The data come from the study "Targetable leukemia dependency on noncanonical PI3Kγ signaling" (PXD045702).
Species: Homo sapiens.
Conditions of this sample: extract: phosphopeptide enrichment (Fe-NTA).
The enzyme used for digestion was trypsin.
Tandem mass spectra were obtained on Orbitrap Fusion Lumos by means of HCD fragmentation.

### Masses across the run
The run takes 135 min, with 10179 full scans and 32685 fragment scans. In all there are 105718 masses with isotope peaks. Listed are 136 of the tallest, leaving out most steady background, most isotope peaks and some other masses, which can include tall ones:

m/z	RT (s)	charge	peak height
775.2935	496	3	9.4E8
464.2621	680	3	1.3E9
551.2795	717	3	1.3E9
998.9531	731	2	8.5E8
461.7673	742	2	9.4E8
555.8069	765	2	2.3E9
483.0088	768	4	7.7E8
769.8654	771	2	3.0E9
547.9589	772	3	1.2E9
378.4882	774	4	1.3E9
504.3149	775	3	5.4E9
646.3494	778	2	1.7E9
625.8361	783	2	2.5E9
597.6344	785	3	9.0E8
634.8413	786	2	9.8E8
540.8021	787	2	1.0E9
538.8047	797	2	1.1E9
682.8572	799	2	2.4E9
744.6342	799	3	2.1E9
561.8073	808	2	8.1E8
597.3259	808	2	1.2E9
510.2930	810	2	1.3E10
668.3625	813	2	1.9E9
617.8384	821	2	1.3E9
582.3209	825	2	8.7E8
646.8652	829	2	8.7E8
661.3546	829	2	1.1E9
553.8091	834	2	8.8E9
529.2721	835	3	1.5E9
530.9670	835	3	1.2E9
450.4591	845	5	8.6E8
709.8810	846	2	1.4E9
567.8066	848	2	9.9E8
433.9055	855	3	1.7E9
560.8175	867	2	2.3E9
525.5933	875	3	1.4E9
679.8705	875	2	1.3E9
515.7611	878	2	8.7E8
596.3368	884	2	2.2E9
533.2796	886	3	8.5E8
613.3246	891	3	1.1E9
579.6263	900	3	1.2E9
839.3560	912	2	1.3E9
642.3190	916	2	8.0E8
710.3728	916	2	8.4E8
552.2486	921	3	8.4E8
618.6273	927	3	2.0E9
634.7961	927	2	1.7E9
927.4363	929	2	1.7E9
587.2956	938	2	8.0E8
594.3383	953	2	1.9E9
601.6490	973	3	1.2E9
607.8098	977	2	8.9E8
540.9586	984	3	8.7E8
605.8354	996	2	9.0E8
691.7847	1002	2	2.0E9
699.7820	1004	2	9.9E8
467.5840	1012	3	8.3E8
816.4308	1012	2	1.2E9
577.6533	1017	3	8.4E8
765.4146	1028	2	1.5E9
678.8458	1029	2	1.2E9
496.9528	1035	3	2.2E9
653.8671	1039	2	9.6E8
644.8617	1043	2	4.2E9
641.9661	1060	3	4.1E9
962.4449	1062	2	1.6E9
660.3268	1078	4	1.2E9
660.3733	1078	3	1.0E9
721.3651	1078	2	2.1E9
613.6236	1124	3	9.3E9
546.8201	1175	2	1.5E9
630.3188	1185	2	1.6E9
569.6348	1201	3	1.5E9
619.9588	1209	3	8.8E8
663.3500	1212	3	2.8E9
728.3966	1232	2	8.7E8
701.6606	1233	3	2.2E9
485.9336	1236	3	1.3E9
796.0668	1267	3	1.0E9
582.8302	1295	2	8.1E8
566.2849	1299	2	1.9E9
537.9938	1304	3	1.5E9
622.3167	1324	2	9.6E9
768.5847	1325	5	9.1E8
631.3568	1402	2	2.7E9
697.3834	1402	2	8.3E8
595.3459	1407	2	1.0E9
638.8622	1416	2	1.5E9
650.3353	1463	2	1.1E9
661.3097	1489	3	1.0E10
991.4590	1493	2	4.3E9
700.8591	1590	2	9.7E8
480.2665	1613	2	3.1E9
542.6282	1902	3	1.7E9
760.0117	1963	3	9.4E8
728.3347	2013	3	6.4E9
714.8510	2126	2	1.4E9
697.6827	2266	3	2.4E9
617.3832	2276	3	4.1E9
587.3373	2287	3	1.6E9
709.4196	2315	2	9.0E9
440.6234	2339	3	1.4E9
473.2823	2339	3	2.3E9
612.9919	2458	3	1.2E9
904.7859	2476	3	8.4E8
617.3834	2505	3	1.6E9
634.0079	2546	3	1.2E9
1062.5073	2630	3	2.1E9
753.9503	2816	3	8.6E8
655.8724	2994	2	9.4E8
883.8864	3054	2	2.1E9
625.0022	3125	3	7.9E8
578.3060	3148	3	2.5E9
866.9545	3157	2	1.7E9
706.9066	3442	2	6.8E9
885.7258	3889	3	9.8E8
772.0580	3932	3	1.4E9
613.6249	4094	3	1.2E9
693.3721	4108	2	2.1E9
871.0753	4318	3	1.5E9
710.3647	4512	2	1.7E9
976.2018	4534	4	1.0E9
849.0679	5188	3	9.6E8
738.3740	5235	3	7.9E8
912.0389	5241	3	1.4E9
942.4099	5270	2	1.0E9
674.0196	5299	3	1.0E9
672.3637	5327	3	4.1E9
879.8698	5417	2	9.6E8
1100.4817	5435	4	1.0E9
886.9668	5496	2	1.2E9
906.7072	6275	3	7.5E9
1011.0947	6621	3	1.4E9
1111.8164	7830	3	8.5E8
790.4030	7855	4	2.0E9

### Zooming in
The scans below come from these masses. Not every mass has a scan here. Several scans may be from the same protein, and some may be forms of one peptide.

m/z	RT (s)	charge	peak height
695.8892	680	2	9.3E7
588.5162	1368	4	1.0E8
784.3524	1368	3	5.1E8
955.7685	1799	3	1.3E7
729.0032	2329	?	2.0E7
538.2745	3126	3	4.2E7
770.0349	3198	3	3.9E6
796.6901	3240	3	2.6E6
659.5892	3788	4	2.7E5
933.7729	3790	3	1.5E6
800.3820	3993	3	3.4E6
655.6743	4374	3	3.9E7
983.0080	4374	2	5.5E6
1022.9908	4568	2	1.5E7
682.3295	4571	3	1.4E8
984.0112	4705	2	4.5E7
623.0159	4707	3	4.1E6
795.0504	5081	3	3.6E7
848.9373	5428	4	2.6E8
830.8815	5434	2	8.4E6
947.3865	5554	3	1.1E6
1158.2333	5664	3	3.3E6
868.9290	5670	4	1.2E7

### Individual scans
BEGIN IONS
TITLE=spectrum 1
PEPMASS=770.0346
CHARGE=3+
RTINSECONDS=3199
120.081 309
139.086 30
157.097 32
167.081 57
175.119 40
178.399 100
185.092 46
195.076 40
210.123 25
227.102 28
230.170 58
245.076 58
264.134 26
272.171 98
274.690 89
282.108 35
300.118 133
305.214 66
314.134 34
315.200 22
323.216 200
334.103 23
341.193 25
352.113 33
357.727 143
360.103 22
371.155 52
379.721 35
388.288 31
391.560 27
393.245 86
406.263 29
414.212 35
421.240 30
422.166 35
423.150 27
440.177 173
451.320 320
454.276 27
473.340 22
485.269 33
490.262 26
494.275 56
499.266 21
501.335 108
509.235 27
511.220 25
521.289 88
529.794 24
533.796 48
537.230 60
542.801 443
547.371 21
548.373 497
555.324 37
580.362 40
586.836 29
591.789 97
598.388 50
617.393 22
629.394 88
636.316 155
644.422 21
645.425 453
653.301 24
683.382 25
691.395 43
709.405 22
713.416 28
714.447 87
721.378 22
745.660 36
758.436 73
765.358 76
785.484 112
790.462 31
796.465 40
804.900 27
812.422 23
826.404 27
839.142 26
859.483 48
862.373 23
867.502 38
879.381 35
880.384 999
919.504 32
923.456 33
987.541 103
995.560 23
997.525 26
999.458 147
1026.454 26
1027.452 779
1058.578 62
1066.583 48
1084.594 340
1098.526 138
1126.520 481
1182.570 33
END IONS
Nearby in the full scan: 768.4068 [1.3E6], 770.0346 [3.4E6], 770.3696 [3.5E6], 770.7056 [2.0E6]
Candidates, best first:
#1 [TMTpro]-TDDEDFVPSDAS[Phospho]PPK[TMTpro] [99%]
Source protein: DNA topoisomerase 2-alpha (TOP2A, P11388)
Labelled peaks: {"451.320": "y1", "548.373": "y2", "274.690": "y2 2+", "645.425": "y3", "323.216": "y3 2+", "812.422": "y4", "1182.570": "y8", "591.789": "y8 2+", "406.263": "b1", "521.289": "b2", "636.316": "b3", "765.358": "b4", "880.384": "b5", "1027.452": "b6", "1126.520": "b7", "714.447": "y4-H3PO4", "357.727": "y4-H3PO4 2+", "785.484": "y5-H3PO4", "393.245": "y5-H3PO4 2+", "987.541": "y7-H3PO4", "494.275": "y7-H3PO4 2+", "1084.594": "y8-H3PO4", "542.801": "y8-H3PO4 2+", "862.373": "b5-H2O", "999.458": "a6", "1098.526": "a7", "157.097": "int(PS-CO)", "167.081": "int(PS-H2O)", "185.092": "int(PS)", "245.076": "int(DE)", "282.108": "int(PSD-H2O)", "300.118": "int(PSD)", "360.103": "int(DDE)", "371.155": "int(PSDA)", "120.081": "F immonium", "305.214": "intact tag"}

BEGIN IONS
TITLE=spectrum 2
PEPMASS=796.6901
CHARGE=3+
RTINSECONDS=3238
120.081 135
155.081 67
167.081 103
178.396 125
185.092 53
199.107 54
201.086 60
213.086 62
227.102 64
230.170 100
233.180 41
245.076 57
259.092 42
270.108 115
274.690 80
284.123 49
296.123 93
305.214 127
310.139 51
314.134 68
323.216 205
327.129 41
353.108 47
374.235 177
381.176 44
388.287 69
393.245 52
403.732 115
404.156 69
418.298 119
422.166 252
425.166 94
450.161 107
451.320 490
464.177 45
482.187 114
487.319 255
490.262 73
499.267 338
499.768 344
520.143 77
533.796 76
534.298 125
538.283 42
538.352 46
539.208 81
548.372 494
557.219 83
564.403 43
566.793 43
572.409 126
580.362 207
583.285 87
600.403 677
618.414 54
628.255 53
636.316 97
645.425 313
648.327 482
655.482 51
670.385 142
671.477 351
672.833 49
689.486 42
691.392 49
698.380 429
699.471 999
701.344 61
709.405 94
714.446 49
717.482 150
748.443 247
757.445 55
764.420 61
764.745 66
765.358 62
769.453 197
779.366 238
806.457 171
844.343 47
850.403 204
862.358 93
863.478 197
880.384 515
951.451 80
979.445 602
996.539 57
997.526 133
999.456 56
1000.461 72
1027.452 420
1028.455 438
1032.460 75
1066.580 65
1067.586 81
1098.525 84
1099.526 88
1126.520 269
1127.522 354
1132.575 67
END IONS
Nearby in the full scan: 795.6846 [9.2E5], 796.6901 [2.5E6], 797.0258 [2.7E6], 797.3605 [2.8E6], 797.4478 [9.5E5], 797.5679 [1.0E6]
Against scan 1, the neutral mass is about 79.97 Da heavier. Recurring here: scan 1's b5, b6, b7, y1, y2, y2 2+, y3 and y3 2+.
Candidates, best first:
#1 [TMTpro]-TDDEDFVPS[Phospho]DAS[Phospho]PPK[TMTpro] [99%]
Source protein: DNA topoisomerase 2-alpha (TOP2A, P11388)
Labelled peaks: {"451.320": "y1", "548.372": "y2", "274.690": "y2 2+", "645.425": "y3", "323.216": "y3 2+", "636.316": "b3", "765.358": "b4", "880.384": "b5", "1027.452": "b6", "1126.520": "b7", "714.446": "y4-H3PO4", "393.245": "y5-H3PO4 2+", "999.456": "a6", "1098.525": "a7", "120.081": "F immonium", "305.214": "intact tag", "1028.455": "b6 isotope", "1099.526": "a7 isotope", "1127.522": "b7 isotope"}

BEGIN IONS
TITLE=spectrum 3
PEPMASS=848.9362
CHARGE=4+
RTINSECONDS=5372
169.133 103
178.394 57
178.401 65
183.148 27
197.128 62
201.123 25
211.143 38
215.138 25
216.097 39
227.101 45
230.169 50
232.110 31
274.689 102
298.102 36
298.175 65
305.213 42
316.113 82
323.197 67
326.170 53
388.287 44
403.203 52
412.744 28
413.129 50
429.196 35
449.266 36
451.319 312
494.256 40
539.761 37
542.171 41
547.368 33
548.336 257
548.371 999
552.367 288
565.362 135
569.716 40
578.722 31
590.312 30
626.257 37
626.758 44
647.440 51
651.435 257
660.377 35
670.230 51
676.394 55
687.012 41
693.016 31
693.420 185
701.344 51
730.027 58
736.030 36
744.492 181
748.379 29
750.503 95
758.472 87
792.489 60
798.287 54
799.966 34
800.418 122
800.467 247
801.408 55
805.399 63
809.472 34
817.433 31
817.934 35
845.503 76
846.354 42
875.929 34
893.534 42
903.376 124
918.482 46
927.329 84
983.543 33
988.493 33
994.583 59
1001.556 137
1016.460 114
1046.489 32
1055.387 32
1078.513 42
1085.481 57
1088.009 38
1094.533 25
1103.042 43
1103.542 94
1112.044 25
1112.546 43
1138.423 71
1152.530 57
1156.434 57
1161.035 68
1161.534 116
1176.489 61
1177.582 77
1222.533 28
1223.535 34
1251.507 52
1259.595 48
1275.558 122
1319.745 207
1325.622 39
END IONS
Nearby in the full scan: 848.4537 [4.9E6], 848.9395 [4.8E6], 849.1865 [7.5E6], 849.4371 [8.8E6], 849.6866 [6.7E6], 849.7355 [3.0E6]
Candidates, best first:
#1 [TMTpro]-GSVPLSSS[Phospho]PPATHFPDETEITNPVPK[TMTpro] [60%]
#2 [TMTpro]-GSVPLSS[Phospho]SPPATHFPDETEITNPVPK[TMTpro] [20%]
The peaks do not settle the modification site.
Source protein: DNA topoisomerase 2-alpha (TOP2A, P11388), if the peptide is right
Labelled peaks for the first candidate: {"451.319": "y1", "548.371": "y2", "274.689": "y2 2+", "647.440": "y3", "744.492": "y4", "449.266": "b2", "548.336": "b3", "758.472": "b5", "845.503": "b6", "1161.035": "b19 2+", "1001.556": "b8-H3PO4", "1112.044": "b19-H3PO4 2+", "298.175": "int(PLS)", "305.213": "intact tag", "1112.546": "b19-H3PO4 2+ isotope", "1161.534": "b19 2+ isotope"}

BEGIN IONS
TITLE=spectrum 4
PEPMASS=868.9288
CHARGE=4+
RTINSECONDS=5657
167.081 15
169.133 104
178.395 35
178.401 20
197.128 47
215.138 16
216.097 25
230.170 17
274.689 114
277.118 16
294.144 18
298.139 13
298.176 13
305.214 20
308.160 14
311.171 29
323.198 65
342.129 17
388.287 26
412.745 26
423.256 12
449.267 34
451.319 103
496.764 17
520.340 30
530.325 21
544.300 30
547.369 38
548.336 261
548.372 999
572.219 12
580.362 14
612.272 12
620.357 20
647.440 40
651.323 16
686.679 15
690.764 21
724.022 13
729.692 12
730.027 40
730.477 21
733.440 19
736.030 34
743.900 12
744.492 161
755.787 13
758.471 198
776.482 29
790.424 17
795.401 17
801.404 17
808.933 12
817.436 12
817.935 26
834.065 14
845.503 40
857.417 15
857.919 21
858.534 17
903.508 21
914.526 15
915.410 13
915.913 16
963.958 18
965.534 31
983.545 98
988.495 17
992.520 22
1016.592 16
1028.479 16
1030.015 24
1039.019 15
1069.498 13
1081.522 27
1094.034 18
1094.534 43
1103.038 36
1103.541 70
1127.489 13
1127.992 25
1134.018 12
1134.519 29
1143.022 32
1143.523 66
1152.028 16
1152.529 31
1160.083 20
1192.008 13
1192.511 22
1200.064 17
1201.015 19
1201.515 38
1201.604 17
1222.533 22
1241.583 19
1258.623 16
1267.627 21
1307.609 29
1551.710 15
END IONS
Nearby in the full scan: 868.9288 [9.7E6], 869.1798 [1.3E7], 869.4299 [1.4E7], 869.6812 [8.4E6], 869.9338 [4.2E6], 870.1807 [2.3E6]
Candidates, best first:
#1 [TMTpro]-GSVPLSS[Phospho]S[Phospho]PPATHFPDETEITNPVPK[TMTpro] [85%]
#2 [TMTpro]-GSVPLSSS[Phospho]PPAT[Phospho]HFPDETEITNPVPK[TMTpro] [10%]
The peaks do not settle the modification site.
Source protein: DNA topoisomerase 2-alpha (TOP2A, P11388)
Labelled peaks for the first candidate: {"451.319": "y1", "548.372": "y2", "274.689": "y2 2+", "647.440": "y3", "744.492": "y4", "858.534": "y5", "449.267": "b2", "548.336": "b3", "758.471": "b5", "845.503": "b6", "915.410": "b14 2+", "1201.015": "b19 2+", "530.325": "b3-H2O", "914.526": "b7-H3PO4", "1081.522": "b8-H3PO4", "1127.489": "b18-H2O 2+", "1152.028": "b19-H3PO4 2+", "1192.008": "b19-H2O 2+", "520.340": "a3", "730.477": "a5", "169.133": "int(VP-CO)", "197.128": "int(VP)", "215.138": "int(IT)", "216.097": "int(TN)", "298.176": "int(PLS)", "311.171": "int(NPV)", "342.129": "int(PDE)", "572.219": "int(PDETE)", "651.323": "int(PPATHF)", "305.214": "intact tag", "915.913": "b14 2+ isotope", "1127.992": "b18-H2O 2+ isotope", "1152.529": "b19-H3PO4 2+ isotope", "1192.511": "b19-H2O 2+ isotope", "1201.515": "b19 2+ isotope"}

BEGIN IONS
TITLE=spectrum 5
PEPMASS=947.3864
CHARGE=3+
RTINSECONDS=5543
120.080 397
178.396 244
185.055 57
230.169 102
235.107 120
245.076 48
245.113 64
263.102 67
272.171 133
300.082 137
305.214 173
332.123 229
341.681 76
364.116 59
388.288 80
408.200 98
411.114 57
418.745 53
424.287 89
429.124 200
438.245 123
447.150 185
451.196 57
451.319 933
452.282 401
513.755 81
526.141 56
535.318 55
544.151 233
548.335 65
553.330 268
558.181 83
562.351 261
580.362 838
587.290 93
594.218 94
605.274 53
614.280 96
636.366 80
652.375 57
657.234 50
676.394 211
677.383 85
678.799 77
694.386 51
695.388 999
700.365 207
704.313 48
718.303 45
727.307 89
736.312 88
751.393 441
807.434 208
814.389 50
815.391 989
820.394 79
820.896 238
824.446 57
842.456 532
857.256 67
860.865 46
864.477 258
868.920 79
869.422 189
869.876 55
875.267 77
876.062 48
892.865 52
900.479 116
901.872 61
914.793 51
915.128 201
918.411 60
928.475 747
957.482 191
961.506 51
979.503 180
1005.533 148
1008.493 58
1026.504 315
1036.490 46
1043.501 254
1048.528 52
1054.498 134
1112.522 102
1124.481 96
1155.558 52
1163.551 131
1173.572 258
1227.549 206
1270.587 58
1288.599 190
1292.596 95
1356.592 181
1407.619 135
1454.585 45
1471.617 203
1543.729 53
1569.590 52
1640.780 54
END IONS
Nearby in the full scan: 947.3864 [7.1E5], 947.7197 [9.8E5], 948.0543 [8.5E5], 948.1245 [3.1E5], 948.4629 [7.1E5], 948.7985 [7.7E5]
Candidates, best first:
#1 [TMTpro]-FTM[Oxidation]DLDS[Phospho]DEDFS[Phospho]DFDEK[TMTpro] [99%]
Source protein: DNA topoisomerase 2-alpha (TOP2A, P11388)
Labelled peaks: {"451.319": "y1", "580.362": "y2", "695.388": "y3", "842.456": "y4", "957.482": "y5", "1124.481": "y6", "452.282": "b1", "553.330": "b2", "700.365": "b3", "815.391": "b4", "928.475": "b5", "1043.501": "b6", "1569.590": "b10", "562.351": "y2-H2O", "677.383": "y3-H2O", "824.446": "y4-H2O", "1026.504": "y6-H3PO4", "513.755": "y6-H3PO4 2+", "1173.572": "y7-H3PO4", "587.290": "y7-H3PO4 2+", "1288.599": "y8-H3PO4", "535.318": "b2-H2O", "636.366": "b3-CH4SO", "751.393": "b4-CH4SO", "864.477": "b5-CH4SO", "979.503": "b6-CH4SO", "1112.522": "b7-H3PO4", "1227.549": "b8-H3PO4", "1356.592": "b9-H3PO4", "1471.617": "b10-H3PO4", "424.287": "a1", "900.479": "a5", "235.107": "int(DF-CO)", "245.076": "int(DE)", "263.102": "int(DF)", "364.116": "int(TM[Oxidation]D)", "120.080": "F immonium", "305.214": "intact tag"}

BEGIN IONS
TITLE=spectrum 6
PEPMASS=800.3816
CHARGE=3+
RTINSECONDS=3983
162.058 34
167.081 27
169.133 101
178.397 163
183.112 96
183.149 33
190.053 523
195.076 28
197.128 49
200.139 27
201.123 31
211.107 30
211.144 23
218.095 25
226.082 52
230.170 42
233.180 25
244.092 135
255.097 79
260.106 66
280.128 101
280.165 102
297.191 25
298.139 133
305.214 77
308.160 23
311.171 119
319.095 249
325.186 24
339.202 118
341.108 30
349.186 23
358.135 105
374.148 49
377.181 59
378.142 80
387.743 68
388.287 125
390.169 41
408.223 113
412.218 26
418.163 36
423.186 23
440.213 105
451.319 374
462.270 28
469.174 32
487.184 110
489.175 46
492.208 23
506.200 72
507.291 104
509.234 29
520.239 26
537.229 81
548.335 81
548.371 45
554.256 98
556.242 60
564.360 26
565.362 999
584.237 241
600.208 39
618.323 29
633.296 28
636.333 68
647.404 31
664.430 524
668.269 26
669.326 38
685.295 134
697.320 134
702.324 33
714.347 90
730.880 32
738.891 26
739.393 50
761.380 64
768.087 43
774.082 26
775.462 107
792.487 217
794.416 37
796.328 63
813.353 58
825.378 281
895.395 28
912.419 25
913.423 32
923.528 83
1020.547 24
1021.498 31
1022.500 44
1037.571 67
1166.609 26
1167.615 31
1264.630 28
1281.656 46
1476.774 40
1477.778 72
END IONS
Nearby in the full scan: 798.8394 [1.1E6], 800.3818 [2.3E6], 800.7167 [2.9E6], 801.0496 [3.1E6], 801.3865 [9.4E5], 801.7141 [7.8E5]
Candidates, best first:
#1 [Acetyl]-M[Oxidation]EVS[Phospho]PLQPVNENMQVNK[TMTpro] [99%]
Source protein: DNA topoisomerase 2-alpha (TOP2A, P11388)
Labelled peaks: {"451.319": "y1", "565.362": "y2", "664.430": "y3", "792.487": "y4", "923.528": "y5", "462.270": "y5 2+", "1037.571": "y6", "1166.609": "y7", "1476.774": "y10", "738.891": "y10 2+", "190.053": "b1", "319.095": "b2", "418.163": "b3", "548.335": "y2-NH3", "647.404": "y3-NH3", "775.462": "y4-NH3", "1020.547": "y6-NH3", "255.097": "b2-CH4SO", "487.184": "b4-H3PO4", "584.237": "b5-H3PO4", "697.320": "b6-H3PO4", "825.378": "b7-H3PO4", "1021.498": "b9-H3PO4", "162.058": "a1", "390.169": "a3", "169.133": "int(PV-CO)", "183.149": "int(PL-CO)", "197.128": "int(PV)", "211.144": "int(PL)", "226.082": "int(NE-H2O)", "244.092": "int(NE)", "260.106": "int(MQ)", "311.171": "int(PVN)", "325.186": "int(QPV)", "339.202": "int(PLQ)", "358.135": "int(NEN)", "374.148": "int(NMQ)", "378.142": "int(S[Phospho]PL)", "440.213": "int(PVNE)", "489.175": "int(NENM)", "506.200": "int(S[Phospho]PLQ)", "554.256": "int(PVNEN)", "685.295": "int(PVNENM)", "305.214": "intact tag", "1167.615": "y7 isotope"}

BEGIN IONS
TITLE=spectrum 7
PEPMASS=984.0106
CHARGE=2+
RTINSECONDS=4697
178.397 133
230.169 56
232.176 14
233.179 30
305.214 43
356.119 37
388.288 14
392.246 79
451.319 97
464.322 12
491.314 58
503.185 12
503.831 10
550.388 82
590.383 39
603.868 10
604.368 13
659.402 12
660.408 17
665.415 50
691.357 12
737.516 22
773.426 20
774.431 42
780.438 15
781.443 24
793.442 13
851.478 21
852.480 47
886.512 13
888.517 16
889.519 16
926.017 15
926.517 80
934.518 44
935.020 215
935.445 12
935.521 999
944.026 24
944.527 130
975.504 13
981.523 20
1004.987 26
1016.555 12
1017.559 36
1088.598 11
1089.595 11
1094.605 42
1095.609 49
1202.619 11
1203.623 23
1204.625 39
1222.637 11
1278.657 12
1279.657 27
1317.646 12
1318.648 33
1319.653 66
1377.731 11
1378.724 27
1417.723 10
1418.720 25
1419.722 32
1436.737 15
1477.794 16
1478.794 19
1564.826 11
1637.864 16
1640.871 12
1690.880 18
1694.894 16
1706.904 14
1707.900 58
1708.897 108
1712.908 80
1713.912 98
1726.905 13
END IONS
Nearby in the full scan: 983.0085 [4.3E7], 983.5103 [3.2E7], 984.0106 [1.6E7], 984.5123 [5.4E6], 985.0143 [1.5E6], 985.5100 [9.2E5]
Candidates, best first:
#1 [TMTpro]-SVVS[Phospho]DLEADDVK[TMTpro] selected as M+2 [90%]
Source protein: DNA topoisomerase 2-alpha (TOP2A, P11388)
Labelled peaks: {"451.319": "y1", "550.388": "y2", "665.415": "y3", "780.438": "y4", "851.478": "y5", "392.246": "b1", "491.314": "b2", "590.383": "b3", "659.402": "b4-H3PO4", "774.431": "b5-H3PO4", "1016.555": "b7-H3PO4", "1202.619": "b9-H3PO4", "1317.646": "b10-H3PO4", "305.214": "intact tag", "660.408": "b4-H3PO4 isotope", "781.443": "y4 isotope", "852.480": "y5 isotope", "1017.559": "b7-H3PO4 isotope", "1203.623": "b9-H3PO4 isotope", "1204.625": "b9-H3PO4 2nd isotope", "1318.648": "b10-H3PO4 isotope", "1319.653": "b10-H3PO4 2nd isotope"}

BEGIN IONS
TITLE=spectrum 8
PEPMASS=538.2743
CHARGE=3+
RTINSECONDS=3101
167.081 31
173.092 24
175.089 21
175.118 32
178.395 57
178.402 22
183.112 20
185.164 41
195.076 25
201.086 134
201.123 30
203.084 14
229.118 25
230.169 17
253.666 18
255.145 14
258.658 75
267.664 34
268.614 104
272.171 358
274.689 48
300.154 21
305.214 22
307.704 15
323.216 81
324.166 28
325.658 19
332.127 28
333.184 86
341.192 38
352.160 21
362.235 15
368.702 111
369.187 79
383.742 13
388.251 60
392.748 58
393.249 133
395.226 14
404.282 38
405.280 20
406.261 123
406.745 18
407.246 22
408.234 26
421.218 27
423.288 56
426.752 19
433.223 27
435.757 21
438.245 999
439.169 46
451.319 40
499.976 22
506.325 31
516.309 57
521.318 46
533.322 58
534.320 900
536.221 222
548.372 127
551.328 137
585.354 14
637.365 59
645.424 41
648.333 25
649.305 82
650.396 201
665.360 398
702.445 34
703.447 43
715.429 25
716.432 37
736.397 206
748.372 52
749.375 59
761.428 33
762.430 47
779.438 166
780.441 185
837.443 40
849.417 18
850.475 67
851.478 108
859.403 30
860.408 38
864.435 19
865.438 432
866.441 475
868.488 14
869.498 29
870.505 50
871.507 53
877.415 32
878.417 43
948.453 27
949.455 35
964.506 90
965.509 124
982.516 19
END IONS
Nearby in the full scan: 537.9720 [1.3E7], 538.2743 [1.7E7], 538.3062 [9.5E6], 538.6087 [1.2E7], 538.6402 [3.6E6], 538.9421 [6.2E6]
Candidates, best first:
#1 [TMTpro]-TQMAEVLPS[Phospho]PR [99%]
Source protein: DNA topoisomerase 2-alpha (TOP2A, P11388)
Labelled peaks: {"175.118": "y1", "272.171": "y2", "439.169": "y3", "536.221": "y4", "268.614": "y4 2+", "649.305": "y5", "748.372": "y6", "877.415": "y7", "948.453": "y8", "406.261": "b1", "534.320": "b2", "665.360": "b3", "736.397": "b4", "865.438": "b5", "964.506": "b6", "255.145": "y2-NH3", "341.192": "y3-H3PO4", "438.245": "y4-H3PO4", "551.328": "y5-H3PO4", "650.396": "y6-H3PO4", "779.438": "y7-H3PO4", "859.403": "y7-H2O", "850.475": "y8-H3PO4", "516.309": "b2-H2O", "648.333": "b3-NH3", "506.325": "a2", "637.365": "a3", "837.443": "a5", "173.092": "int(AE-CO)", "175.089": "int(MA-CO)", "201.086": "int(AE)", "201.123": "int(EV-CO)", "203.084": "int(MA)", "229.118": "int(EV)", "300.154": "int(AEV)", "332.127": "int(MAE)", "305.214": "intact tag", "866.441": "b5 isotope"}

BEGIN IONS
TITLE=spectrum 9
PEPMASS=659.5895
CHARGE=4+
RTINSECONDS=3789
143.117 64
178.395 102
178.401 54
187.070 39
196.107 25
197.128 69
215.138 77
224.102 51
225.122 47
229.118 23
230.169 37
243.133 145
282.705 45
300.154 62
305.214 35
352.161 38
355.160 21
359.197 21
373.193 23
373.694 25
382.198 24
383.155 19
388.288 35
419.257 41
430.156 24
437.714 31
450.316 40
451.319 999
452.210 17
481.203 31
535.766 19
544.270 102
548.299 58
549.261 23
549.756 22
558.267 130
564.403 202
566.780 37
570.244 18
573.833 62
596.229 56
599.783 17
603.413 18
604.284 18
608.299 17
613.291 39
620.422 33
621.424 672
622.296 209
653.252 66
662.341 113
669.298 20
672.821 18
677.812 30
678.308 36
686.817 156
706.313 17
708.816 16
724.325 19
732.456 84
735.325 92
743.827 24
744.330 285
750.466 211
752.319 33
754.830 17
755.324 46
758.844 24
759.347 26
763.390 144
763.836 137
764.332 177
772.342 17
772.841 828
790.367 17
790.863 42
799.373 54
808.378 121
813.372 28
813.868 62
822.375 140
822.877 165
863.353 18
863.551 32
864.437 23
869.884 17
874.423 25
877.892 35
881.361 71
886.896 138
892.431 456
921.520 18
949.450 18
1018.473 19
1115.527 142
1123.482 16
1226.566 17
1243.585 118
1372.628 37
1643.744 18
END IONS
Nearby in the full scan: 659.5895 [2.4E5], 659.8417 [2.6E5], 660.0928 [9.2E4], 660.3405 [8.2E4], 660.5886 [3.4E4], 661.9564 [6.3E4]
Candidates, best first:
#1 [TMTpro]-NENTEGS[Dehydrated]PQEDGVELEGLK[TMTpro] [85%]
Source protein: DNA topoisomerase 2-alpha (TOP2A, P11388)
Labelled peaks: {"451.319": "y1", "564.403": "y2", "282.705": "y2 2+", "621.424": "y3", "750.466": "y4", "863.551": "y5", "419.257": "b1", "548.299": "b2", "662.341": "b3", "763.390": "b4", "892.431": "b5", "949.450": "b6", "1018.473": "b7", "1115.527": "b8", "1243.585": "b9", "1372.628": "b10", "1643.744": "b13", "603.413": "y3-H2O", "732.456": "y4-H2O", "874.423": "b5-H2O", "1226.566": "b9-NH3", "864.437": "a5", "187.070": "int(EG)", "215.138": "int(EL-CO)", "224.102": "int(GS[Dehydrated]P)", "225.122": "int(EL-H2O)", "229.118": "int(VE)", "243.133": "int(EL)", "300.154": "int(LEG)", "352.161": "int(GS[Dehydrated]PQ)", "355.160": "int(PQE)", "430.156": "int(QEDG)", "305.214": "intact tag"}

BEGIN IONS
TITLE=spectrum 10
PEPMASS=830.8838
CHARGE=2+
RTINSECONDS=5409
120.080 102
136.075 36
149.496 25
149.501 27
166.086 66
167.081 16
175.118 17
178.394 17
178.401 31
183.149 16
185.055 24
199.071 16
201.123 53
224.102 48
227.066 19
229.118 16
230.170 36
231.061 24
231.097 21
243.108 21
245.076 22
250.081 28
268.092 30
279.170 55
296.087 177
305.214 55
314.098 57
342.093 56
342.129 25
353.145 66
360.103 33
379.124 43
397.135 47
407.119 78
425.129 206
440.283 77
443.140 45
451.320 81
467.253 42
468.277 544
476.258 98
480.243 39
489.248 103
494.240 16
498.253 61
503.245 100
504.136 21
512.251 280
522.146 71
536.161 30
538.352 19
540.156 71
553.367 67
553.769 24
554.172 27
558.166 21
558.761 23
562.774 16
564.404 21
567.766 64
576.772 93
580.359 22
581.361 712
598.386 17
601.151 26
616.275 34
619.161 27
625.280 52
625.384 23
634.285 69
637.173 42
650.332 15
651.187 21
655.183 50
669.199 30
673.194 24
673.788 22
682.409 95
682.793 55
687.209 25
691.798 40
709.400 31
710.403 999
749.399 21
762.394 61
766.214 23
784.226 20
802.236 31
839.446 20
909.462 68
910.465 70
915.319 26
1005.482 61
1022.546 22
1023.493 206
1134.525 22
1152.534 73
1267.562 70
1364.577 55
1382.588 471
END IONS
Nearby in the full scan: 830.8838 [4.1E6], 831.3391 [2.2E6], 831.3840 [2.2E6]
Candidates, best first:
#1 [TMTpro]-YLEES[Dehydrated]DEDDLF [85%]
Source protein: DNA topoisomerase 2-alpha (TOP2A, P11388)
Labelled peaks: {"166.086": "y1", "279.170": "y2", "468.277": "b1", "581.361": "b2", "710.403": "b3", "839.446": "b4", "1023.493": "b6", "1152.534": "b7", "1267.562": "b8", "1382.588": "b9", "1005.482": "b6-H2O", "1134.525": "b7-H2O", "1364.577": "b9-H2O", "440.283": "a1", "553.367": "a2", "682.409": "a3", "185.055": "int(S[Dehydrated]D)", "199.071": "int(ES[Dehydrated])", "201.123": "int(DL-CO)", "227.066": "int(DE-H2O)", "229.118": "int(DL)", "231.061": "int(DD)", "245.076": "int(DE)", "296.087": "int(ES[Dehydrated]D-H2O)", "314.098": "int(ES[Dehydrated]D)", "342.093": "int(DED-H2O)", "360.103": "int(DED)", "443.140": "int(EES[Dehydrated]D)", "120.080": "F immonium", "136.075": "Y immonium", "305.214": "intact tag"}

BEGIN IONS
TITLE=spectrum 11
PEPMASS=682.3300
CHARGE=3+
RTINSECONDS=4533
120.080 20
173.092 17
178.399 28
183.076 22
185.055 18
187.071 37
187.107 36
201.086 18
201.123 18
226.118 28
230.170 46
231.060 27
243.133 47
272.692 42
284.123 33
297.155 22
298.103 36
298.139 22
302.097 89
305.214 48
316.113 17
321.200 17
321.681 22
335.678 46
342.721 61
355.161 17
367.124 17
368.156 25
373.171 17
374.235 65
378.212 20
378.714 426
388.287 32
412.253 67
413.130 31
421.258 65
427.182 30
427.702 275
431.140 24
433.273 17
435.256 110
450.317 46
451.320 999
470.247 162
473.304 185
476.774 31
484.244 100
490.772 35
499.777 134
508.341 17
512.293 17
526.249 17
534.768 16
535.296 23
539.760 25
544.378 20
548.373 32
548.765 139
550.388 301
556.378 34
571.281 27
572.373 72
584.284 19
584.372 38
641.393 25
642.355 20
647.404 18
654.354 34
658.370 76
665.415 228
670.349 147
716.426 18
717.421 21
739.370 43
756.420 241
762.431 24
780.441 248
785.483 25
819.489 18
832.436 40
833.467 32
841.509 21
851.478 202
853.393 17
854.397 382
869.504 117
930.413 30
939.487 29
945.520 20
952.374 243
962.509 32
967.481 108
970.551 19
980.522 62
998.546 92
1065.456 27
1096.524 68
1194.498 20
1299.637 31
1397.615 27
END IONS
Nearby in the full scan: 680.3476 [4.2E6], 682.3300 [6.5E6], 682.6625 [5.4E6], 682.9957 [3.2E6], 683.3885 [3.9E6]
Candidates, best first:
#1 [TMTpro]-S[Phospho]VVS[Phospho]DLEADDVK[TMTpro] [99%]
Source protein: DNA topoisomerase 2-alpha (TOP2A, P11388)
Labelled peaks: {"451.320": "y1", "550.388": "y2", "665.415": "y3", "780.441": "y4", "851.478": "y5", "980.522": "y6", "571.281": "b2", "670.349": "b3", "952.374": "b5", "1065.456": "b6", "1194.498": "b7", "647.404": "y3-H2O", "762.431": "y4-H2O", "833.467": "y5-H2O", "962.509": "y6-H2O", "473.304": "b2-H3PO4", "572.373": "b3-H3PO4", "739.370": "b4-H3PO4", "854.397": "b5-H3PO4", "967.481": "b6-H3PO4", "1096.524": "b7-H3PO4", "1397.615": "b10-H3PO4", "642.355": "a3", "173.092": "int(EA-CO)", "183.076": "int(EA-H2O)", "187.071": "int(AD)", "201.086": "int(EA)", "231.060": "int(DD)", "243.133": "int(LE)", "298.103": "int(EAD-H2O)", "302.097": "int(ADD)", "316.113": "int(EAD)", "431.140": "int(EADD)", "305.214": "intact tag"}

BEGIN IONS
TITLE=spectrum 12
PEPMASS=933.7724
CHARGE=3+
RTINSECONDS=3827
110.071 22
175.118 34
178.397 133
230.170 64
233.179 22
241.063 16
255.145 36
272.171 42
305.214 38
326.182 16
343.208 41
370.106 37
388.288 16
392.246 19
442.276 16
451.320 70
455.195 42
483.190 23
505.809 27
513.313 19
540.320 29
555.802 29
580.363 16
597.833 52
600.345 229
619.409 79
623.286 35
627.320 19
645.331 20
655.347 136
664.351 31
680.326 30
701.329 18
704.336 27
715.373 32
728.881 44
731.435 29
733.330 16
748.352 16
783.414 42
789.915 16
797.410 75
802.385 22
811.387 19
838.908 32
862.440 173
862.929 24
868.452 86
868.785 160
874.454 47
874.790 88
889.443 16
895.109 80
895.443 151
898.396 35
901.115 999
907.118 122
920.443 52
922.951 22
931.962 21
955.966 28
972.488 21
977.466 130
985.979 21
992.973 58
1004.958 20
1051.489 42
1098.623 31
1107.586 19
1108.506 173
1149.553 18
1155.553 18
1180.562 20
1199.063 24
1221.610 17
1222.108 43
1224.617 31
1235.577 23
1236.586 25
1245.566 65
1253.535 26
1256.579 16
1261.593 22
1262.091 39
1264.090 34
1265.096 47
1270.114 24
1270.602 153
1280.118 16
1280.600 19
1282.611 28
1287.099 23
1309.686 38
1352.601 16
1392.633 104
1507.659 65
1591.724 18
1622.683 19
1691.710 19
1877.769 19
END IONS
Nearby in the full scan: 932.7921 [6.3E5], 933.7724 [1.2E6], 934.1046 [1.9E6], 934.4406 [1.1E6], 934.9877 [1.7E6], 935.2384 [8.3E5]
Candidates, best first:
#1 [TMTpro]-SK[TMTpro]GES[Phospho]DDFHMDFDSAVAPR [99%]
Source protein: DNA topoisomerase 2-alpha (TOP2A, P11388)
Labelled peaks: {"175.118": "y1", "272.171": "y2", "343.208": "y3", "442.276": "y4", "513.313": "y5", "600.345": "y6", "715.373": "y7", "862.440": "y8", "977.466": "y9", "1108.506": "y10", "1245.566": "y11", "623.286": "y11 2+", "1392.633": "y12", "1507.659": "y13", "1622.683": "y14", "392.246": "b1", "505.809": "b4 2+", "704.336": "b7 2+", "255.145": "y2-NH3", "326.182": "y3-NH3", "1691.710": "y15-H3PO4", "1877.769": "y17-H3PO4", "540.320": "b5-H3PO4 2+", "597.833": "b6-H3PO4 2+", "1309.686": "b7-H3PO4", "655.347": "b7-H3PO4 2+", "728.881": "b8-H3PO4 2+", "797.410": "b9-H3PO4 2+", "862.929": "b10-H3PO4 2+", "920.443": "b11-H3PO4 2+", "1051.489": "b13-H3PO4 2+", "901.115": "precursor-H3PO4 3+", "110.071": "H immonium", "305.214": "intact tag"}

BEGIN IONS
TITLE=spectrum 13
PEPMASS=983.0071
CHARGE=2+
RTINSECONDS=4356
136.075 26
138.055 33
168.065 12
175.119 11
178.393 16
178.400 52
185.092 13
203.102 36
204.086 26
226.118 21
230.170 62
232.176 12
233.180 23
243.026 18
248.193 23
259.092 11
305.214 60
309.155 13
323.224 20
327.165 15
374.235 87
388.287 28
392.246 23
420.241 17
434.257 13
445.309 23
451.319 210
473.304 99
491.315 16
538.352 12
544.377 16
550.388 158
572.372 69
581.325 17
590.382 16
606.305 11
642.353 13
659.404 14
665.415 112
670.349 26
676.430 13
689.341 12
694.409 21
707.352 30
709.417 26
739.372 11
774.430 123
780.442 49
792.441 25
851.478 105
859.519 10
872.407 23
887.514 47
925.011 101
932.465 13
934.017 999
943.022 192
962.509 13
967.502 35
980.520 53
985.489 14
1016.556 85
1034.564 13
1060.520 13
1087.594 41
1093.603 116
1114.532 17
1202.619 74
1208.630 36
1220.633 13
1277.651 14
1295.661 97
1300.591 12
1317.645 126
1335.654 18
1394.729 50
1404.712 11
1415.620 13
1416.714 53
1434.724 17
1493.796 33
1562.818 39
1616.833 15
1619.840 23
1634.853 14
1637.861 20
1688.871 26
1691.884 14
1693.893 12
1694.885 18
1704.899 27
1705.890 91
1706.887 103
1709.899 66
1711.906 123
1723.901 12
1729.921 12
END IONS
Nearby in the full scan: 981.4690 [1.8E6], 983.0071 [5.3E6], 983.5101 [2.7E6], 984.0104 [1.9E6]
Compared with scan 11, the neutral mass is about 79.97 Da lighter. The peaks in common include that scan's b3, y1, y2, y3, y4, y5 and y6. Shifted by that mass: scan 11's b5 to 872.407, b6 to 985.489, b7 to 1114.532.
Candidates, best first:
#1 [TMTpro]-S[Phospho]VVSDLEADDVK[TMTpro] [99%]
Source protein: DNA topoisomerase 2-alpha (TOP2A, P11388)
Labelled peaks: {"451.319": "y1", "550.388": "y2", "665.415": "y3", "780.442": "y4", "851.478": "y5", "980.520": "y6", "1093.603": "y7", "1208.630": "y8", "1295.661": "y9", "1394.729": "y10", "1493.796": "y11", "670.349": "b3", "872.407": "b5", "985.489": "b6", "1114.532": "b7", "1300.591": "b9", "1415.620": "b10", "962.509": "y6-H2O", "1277.651": "y9-H2O", "473.304": "b2-H3PO4", "572.372": "b3-H3PO4", "659.404": "b4-H3PO4", "739.372": "b4-H2O", "774.430": "b5-H3PO4", "887.514": "b6-H3PO4", "1016.556": "b7-H3PO4", "1087.594": "b8-H3PO4", "1202.619": "b9-H3PO4", "1317.645": "b10-H3PO4", "1416.714": "b11-H3PO4", "642.353": "a3", "934.017": "precursor-H3PO4 2+", "305.214": "intact tag"}

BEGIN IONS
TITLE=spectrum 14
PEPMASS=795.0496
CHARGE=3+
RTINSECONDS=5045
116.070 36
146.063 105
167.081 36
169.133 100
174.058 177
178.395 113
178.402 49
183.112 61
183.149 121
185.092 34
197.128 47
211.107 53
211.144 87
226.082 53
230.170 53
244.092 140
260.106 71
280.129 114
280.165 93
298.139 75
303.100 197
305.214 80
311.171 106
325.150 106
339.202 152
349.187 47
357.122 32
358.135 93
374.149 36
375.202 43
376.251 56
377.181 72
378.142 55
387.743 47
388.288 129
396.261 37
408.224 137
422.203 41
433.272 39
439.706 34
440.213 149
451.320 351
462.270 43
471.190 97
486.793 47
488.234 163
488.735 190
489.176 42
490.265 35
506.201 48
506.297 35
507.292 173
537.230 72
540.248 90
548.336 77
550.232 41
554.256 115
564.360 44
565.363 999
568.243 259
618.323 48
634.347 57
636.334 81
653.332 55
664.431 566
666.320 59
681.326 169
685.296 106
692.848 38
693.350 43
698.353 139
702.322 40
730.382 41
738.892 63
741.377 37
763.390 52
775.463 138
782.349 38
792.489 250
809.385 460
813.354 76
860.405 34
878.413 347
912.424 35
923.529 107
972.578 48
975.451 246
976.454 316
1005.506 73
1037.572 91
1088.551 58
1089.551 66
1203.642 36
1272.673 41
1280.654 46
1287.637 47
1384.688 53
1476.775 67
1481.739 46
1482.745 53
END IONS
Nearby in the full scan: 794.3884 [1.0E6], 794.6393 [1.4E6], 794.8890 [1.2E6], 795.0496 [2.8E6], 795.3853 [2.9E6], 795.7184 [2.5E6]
Against scan 6, the neutral mass is about 16.00 Da lighter. The peaks in common include scan 6's y2, y3, y4, y5, y5 2+, y6, y10 and y10 2+. Moved by the same mass: scan 6's b1 to 174.058, b2 to 303.100.
Candidates, best first:
#1 [Acetyl]-MEVS[Phospho]PLQPVNENMQVNK[TMTpro] [99%]
Source protein: DNA topoisomerase 2-alpha (TOP2A, P11388)
Labelled peaks: {"451.320": "y1", "565.363": "y2", "664.431": "y3", "792.489": "y4", "923.529": "y5", "462.270": "y5 2+", "1037.572": "y6", "1280.654": "y8", "1476.775": "y10", "738.892": "y10 2+", "174.058": "b1", "303.100": "b2", "548.336": "y2-NH3", "775.463": "y4-NH3", "730.382": "y10-NH3 2+", "471.190": "b4-H3PO4", "568.243": "b5-H3PO4", "681.326": "b6-H3PO4", "809.385": "b7-H3PO4", "1005.506": "b9-H3PO4", "146.063": "a1", "169.133": "int(PV-CO)", "183.149": "int(PL-CO)", "197.128": "int(PV)", "211.144": "int(PL)", "226.082": "int(NE-H2O)", "244.092": "int(NE)", "260.106": "int(MQ)", "311.171": "int(PVN)", "339.202": "int(PLQ)", "358.135": "int(NEN)", "374.149": "int(NMQ)", "378.142": "int(S[Phospho]PL)", "440.213": "int(PVNE)", "489.176": "int(NENM)", "506.201": "int(S[Phospho]PLQ)", "554.256": "int(PVNEN)", "685.296": "int(PVNENM)", "305.214": "intact tag"}

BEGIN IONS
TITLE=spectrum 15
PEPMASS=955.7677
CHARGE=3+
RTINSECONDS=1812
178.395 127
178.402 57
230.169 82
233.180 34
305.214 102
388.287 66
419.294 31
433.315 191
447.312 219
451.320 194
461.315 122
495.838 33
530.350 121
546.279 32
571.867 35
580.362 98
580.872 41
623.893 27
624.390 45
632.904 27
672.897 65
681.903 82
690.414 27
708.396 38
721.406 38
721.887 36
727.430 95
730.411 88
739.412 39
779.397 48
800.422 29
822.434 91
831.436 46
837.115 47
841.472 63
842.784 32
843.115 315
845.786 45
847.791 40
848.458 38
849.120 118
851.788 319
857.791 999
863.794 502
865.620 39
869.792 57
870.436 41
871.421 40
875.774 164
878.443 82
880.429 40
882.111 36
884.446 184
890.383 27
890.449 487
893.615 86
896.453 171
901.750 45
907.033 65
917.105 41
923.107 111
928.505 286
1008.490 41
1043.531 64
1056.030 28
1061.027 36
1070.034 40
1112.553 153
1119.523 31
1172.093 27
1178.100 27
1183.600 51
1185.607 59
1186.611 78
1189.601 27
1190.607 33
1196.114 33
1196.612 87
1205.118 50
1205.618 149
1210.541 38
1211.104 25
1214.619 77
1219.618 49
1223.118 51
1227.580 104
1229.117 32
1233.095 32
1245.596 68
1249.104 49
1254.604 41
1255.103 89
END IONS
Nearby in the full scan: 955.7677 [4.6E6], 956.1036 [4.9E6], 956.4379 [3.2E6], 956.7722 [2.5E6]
Candidates, best first:
#1 [TMTpro]-RK[TMTpro]PS[Phospho]TS[Phospho]DDS[Phospho]DSNFEK[TMTpro] [90%]
Source protein: DNA topoisomerase 2-alpha (TOP2A, P11388)
Labelled peaks: {"451.320": "y1", "580.362": "y2", "727.430": "y3", "841.472": "y4", "928.505": "y5", "1043.531": "y6", "1210.541": "y7", "461.315": "b1", "893.615": "b2", "447.312": "b2 2+", "495.838": "b3 2+", "1112.553": "y7-H3PO4", "1227.580": "y8-H3PO4", "530.350": "b4-H3PO4 2+", "580.872": "b5-H3PO4 2+", "721.887": "b7-H3PO4 2+", "779.397": "b8-H3PO4 2+", "865.620": "a2", "923.107": "precursor-H3PO4 3+", "305.214": "intact tag"}

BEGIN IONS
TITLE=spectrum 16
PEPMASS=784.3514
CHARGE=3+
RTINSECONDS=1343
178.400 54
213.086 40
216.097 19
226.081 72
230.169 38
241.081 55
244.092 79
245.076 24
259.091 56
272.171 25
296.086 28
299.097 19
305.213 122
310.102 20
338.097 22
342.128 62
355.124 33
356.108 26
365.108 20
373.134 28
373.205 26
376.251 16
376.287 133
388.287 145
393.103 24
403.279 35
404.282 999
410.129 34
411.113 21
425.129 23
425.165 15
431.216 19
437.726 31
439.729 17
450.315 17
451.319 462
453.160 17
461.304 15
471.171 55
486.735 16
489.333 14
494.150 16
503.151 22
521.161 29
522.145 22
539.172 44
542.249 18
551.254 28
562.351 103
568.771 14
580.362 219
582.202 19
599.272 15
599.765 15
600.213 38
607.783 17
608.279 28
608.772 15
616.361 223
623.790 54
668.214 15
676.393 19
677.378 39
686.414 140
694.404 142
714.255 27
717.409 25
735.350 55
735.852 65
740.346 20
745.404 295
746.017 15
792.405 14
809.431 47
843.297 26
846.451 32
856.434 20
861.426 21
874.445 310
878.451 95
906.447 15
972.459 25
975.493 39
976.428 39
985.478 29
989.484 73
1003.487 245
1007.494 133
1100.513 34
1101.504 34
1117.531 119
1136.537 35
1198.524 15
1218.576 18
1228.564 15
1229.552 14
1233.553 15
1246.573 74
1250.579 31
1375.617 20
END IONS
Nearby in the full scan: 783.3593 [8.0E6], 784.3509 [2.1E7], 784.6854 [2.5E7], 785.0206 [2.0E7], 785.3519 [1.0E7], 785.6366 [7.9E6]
Candidates, best first:
#1 [TMTpro]-VPDEEENEES[Phospho]DNEK[TMTpro] [99%]
Source protein: DNA topoisomerase 2-alpha (TOP2A, P11388)
Labelled peaks: {"451.319": "y1", "580.362": "y2", "694.404": "y3", "809.431": "y4", "976.428": "y5", "404.282": "b1", "616.361": "b3", "745.404": "b4", "874.445": "b5", "1003.487": "b6", "1117.531": "b7", "1246.573": "b8", "1375.617": "b9", "562.351": "y2-H2O", "676.393": "y3-H2O", "677.378": "y3-NH3", "792.405": "y4-NH3", "878.451": "y5-H3PO4", "439.729": "y5-H3PO4 2+", "1007.494": "y6-H3PO4", "1136.537": "y7-H3PO4", "568.771": "y7-H3PO4 2+", "1250.579": "y8-H3PO4", "856.434": "b5-H2O", "985.478": "b6-H2O", "1100.513": "b7-NH3", "1228.564": "b8-H2O", "1229.552": "b8-NH3", "376.287": "a1", "717.409": "a4", "846.451": "a5", "975.493": "a6", "1218.576": "a8", "213.086": "int(PD)", "216.097": "int(EN-CO)", "226.081": "int(EN-H2O)", "241.081": "int(EE-H2O)", "244.092": "int(EN)", "245.076": "int(DE)", "259.091": "int(EE)", "342.128": "int(PDE)", "355.124": "int(EEN-H2O)", "373.134": "int(EEN)", "471.171": "int(PDEE)", "600.213": "int(PDEEE)", "714.255": "int(PDEEEN)", "305.213": "intact tag"}

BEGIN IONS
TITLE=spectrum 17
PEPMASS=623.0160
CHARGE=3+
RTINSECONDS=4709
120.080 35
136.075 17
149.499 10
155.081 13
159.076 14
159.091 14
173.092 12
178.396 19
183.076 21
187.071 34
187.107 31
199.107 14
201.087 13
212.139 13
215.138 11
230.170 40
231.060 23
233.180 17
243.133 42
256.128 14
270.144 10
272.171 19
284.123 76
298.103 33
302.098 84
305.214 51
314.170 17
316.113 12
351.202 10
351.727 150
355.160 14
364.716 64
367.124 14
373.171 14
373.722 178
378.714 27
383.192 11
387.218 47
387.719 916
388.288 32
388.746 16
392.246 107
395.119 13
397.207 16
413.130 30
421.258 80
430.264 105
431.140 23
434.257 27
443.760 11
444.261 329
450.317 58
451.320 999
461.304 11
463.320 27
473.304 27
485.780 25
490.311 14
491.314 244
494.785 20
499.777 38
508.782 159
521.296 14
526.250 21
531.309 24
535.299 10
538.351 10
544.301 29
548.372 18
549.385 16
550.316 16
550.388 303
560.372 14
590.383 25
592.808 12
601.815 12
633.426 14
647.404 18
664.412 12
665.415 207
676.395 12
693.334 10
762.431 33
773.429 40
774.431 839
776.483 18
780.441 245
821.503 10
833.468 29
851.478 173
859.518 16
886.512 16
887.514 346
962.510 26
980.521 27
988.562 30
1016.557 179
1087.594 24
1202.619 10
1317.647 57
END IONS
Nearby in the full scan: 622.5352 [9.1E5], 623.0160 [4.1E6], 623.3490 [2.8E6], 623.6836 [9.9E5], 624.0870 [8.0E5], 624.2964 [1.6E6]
Relative to scan 13, the neutral mass is about 97.97 Da lighter. Shared peaks include that scan's y1, y2, y3, y4, y5 and y6. Moved by the same mass: that scan's b5 to 774.431, b6 to 887.514, b7 to 1016.557, b9 to 1202.619, b10 to 1317.647.
Candidates, best first:
#1 [TMTpro]-SVVS[Dehydrated]DLEADDVK[TMTpro] [85%]
Source protein: DNA topoisomerase 2-alpha (TOP2A, P11388)
Labelled peaks: {"451.320": "y1", "550.388": "y2", "665.415": "y3", "780.441": "y4", "851.478": "y5", "980.521": "y6", "392.246": "b1", "491.314": "b2", "590.383": "b3", "774.431": "b5", "887.514": "b6", "1016.557": "b7", "1087.594": "b8", "1202.619": "b9", "1317.647": "b10", "647.404": "y3-H2O", "762.431": "y4-H2O", "833.468": "y5-H2O", "962.510": "y6-H2O", "473.304": "b2-H2O", "463.320": "a2", "859.518": "a6", "988.562": "a7", "159.076": "int(AD-CO)", "173.092": "int(EA-CO)", "183.076": "int(EA-H2O)", "187.071": "int(AD)", "201.087": "int(EA)", "215.138": "int(LE-CO)", "231.060": "int(DD)", "243.133": "int(LE)", "284.123": "int(VS[Dehydrated]D)", "298.103": "int(EAD-H2O)", "302.098": "int(ADD)", "314.170": "int(LEA)", "316.113": "int(EAD)", "383.192": "int(VVS[Dehydrated]D)", "397.207": "int(VS[Dehydrated]DL)", "431.140": "int(EADD)", "305.214": "intact tag"}

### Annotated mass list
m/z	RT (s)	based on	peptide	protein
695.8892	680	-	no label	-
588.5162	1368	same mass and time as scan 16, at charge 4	[TMTpro]-VPDEEENEES[Phospho]DNEK[TMTpro]	TOP2A
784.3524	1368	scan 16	[TMTpro]-VPDEEENEES[Phospho]DNEK[TMTpro]	TOP2A
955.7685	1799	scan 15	[TMTpro]-RK[TMTpro]PS[Phospho]TS[Phospho]DDS[Phospho]DSNFEK[TMTpro]	TOP2A
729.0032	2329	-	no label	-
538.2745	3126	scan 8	[TMTpro]-TQMAEVLPS[Phospho]PR	TOP2A
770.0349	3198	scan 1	[TMTpro]-TDDEDFVPSDAS[Phospho]PPK[TMTpro]	TOP2A
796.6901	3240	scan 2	[TMTpro]-TDDEDFVPS[Phospho]DAS[Phospho]PPK[TMTpro]	TOP2A
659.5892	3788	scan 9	[TMTpro]-NENTEGS[Dehydrated]PQEDGVELEGLK[TMTpro]	TOP2A
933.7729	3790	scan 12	[TMTpro]-SK[TMTpro]GES[Phospho]DDFHMDFDSAVAPR	TOP2A
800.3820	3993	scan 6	[Acetyl]-M[Oxidation]EVS[Phospho]PLQPVNENMQVNK[TMTpro]	TOP2A
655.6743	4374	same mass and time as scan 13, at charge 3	[TMTpro]-S[Phospho]VVSDLEADDVK[TMTpro]	TOP2A
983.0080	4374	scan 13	[TMTpro]-S[Phospho]VVSDLEADDVK[TMTpro]	TOP2A
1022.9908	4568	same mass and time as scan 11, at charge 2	[TMTpro]-S[Phospho]VVS[Phospho]DLEADDVK[TMTpro]	TOP2A
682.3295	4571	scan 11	[TMTpro]-S[Phospho]VVS[Phospho]DLEADDVK[TMTpro]	TOP2A
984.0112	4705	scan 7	[TMTpro]-SVVS[Phospho]DLEADDVK[TMTpro] selected as M+2	TOP2A
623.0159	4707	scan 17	[TMTpro]-SVVS[Dehydrated]DLEADDVK[TMTpro]	TOP2A
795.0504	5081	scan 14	[Acetyl]-MEVS[Phospho]PLQPVNENMQVNK[TMTpro]	TOP2A
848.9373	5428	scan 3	[TMTpro]-GSVPLSSS[Phospho]PPATHFPDETEITNPVPK[TMTpro] (uncertain)	TOP2A, if the peptide is right
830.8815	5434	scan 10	[TMTpro]-YLEES[Dehydrated]DEDDLF	TOP2A
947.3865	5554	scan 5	[TMTpro]-FTM[Oxidation]DLDS[Phospho]DEDFS[Phospho]DFDEK[TMTpro]	TOP2A
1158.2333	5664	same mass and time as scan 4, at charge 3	[TMTpro]-GSVPLSS[Phospho]S[Phospho]PPATHFPDETEITNPVPK[TMTpro] (site uncertain)	TOP2A
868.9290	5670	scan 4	[TMTpro]-GSVPLSS[Phospho]S[Phospho]PPATHFPDETEITNPVPK[TMTpro] (site uncertain)	TOP2A

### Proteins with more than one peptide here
- Scans 1, 2, 4, 5, 6, 7, 8, 9, 10, 11, 12, 13, 14, 15, 16 and 17: 11 peptides of DNA topoisomerase 2-alpha (TOP2A, P11388). These scans cover residues 1-17, 1097-1110, 1205-1215, 1241-1259, 1326-1357, 1374-1411, 1466-1480, 1491-1509 and 1521-1531 of its 1531 residues. Scan 3 may belong here too.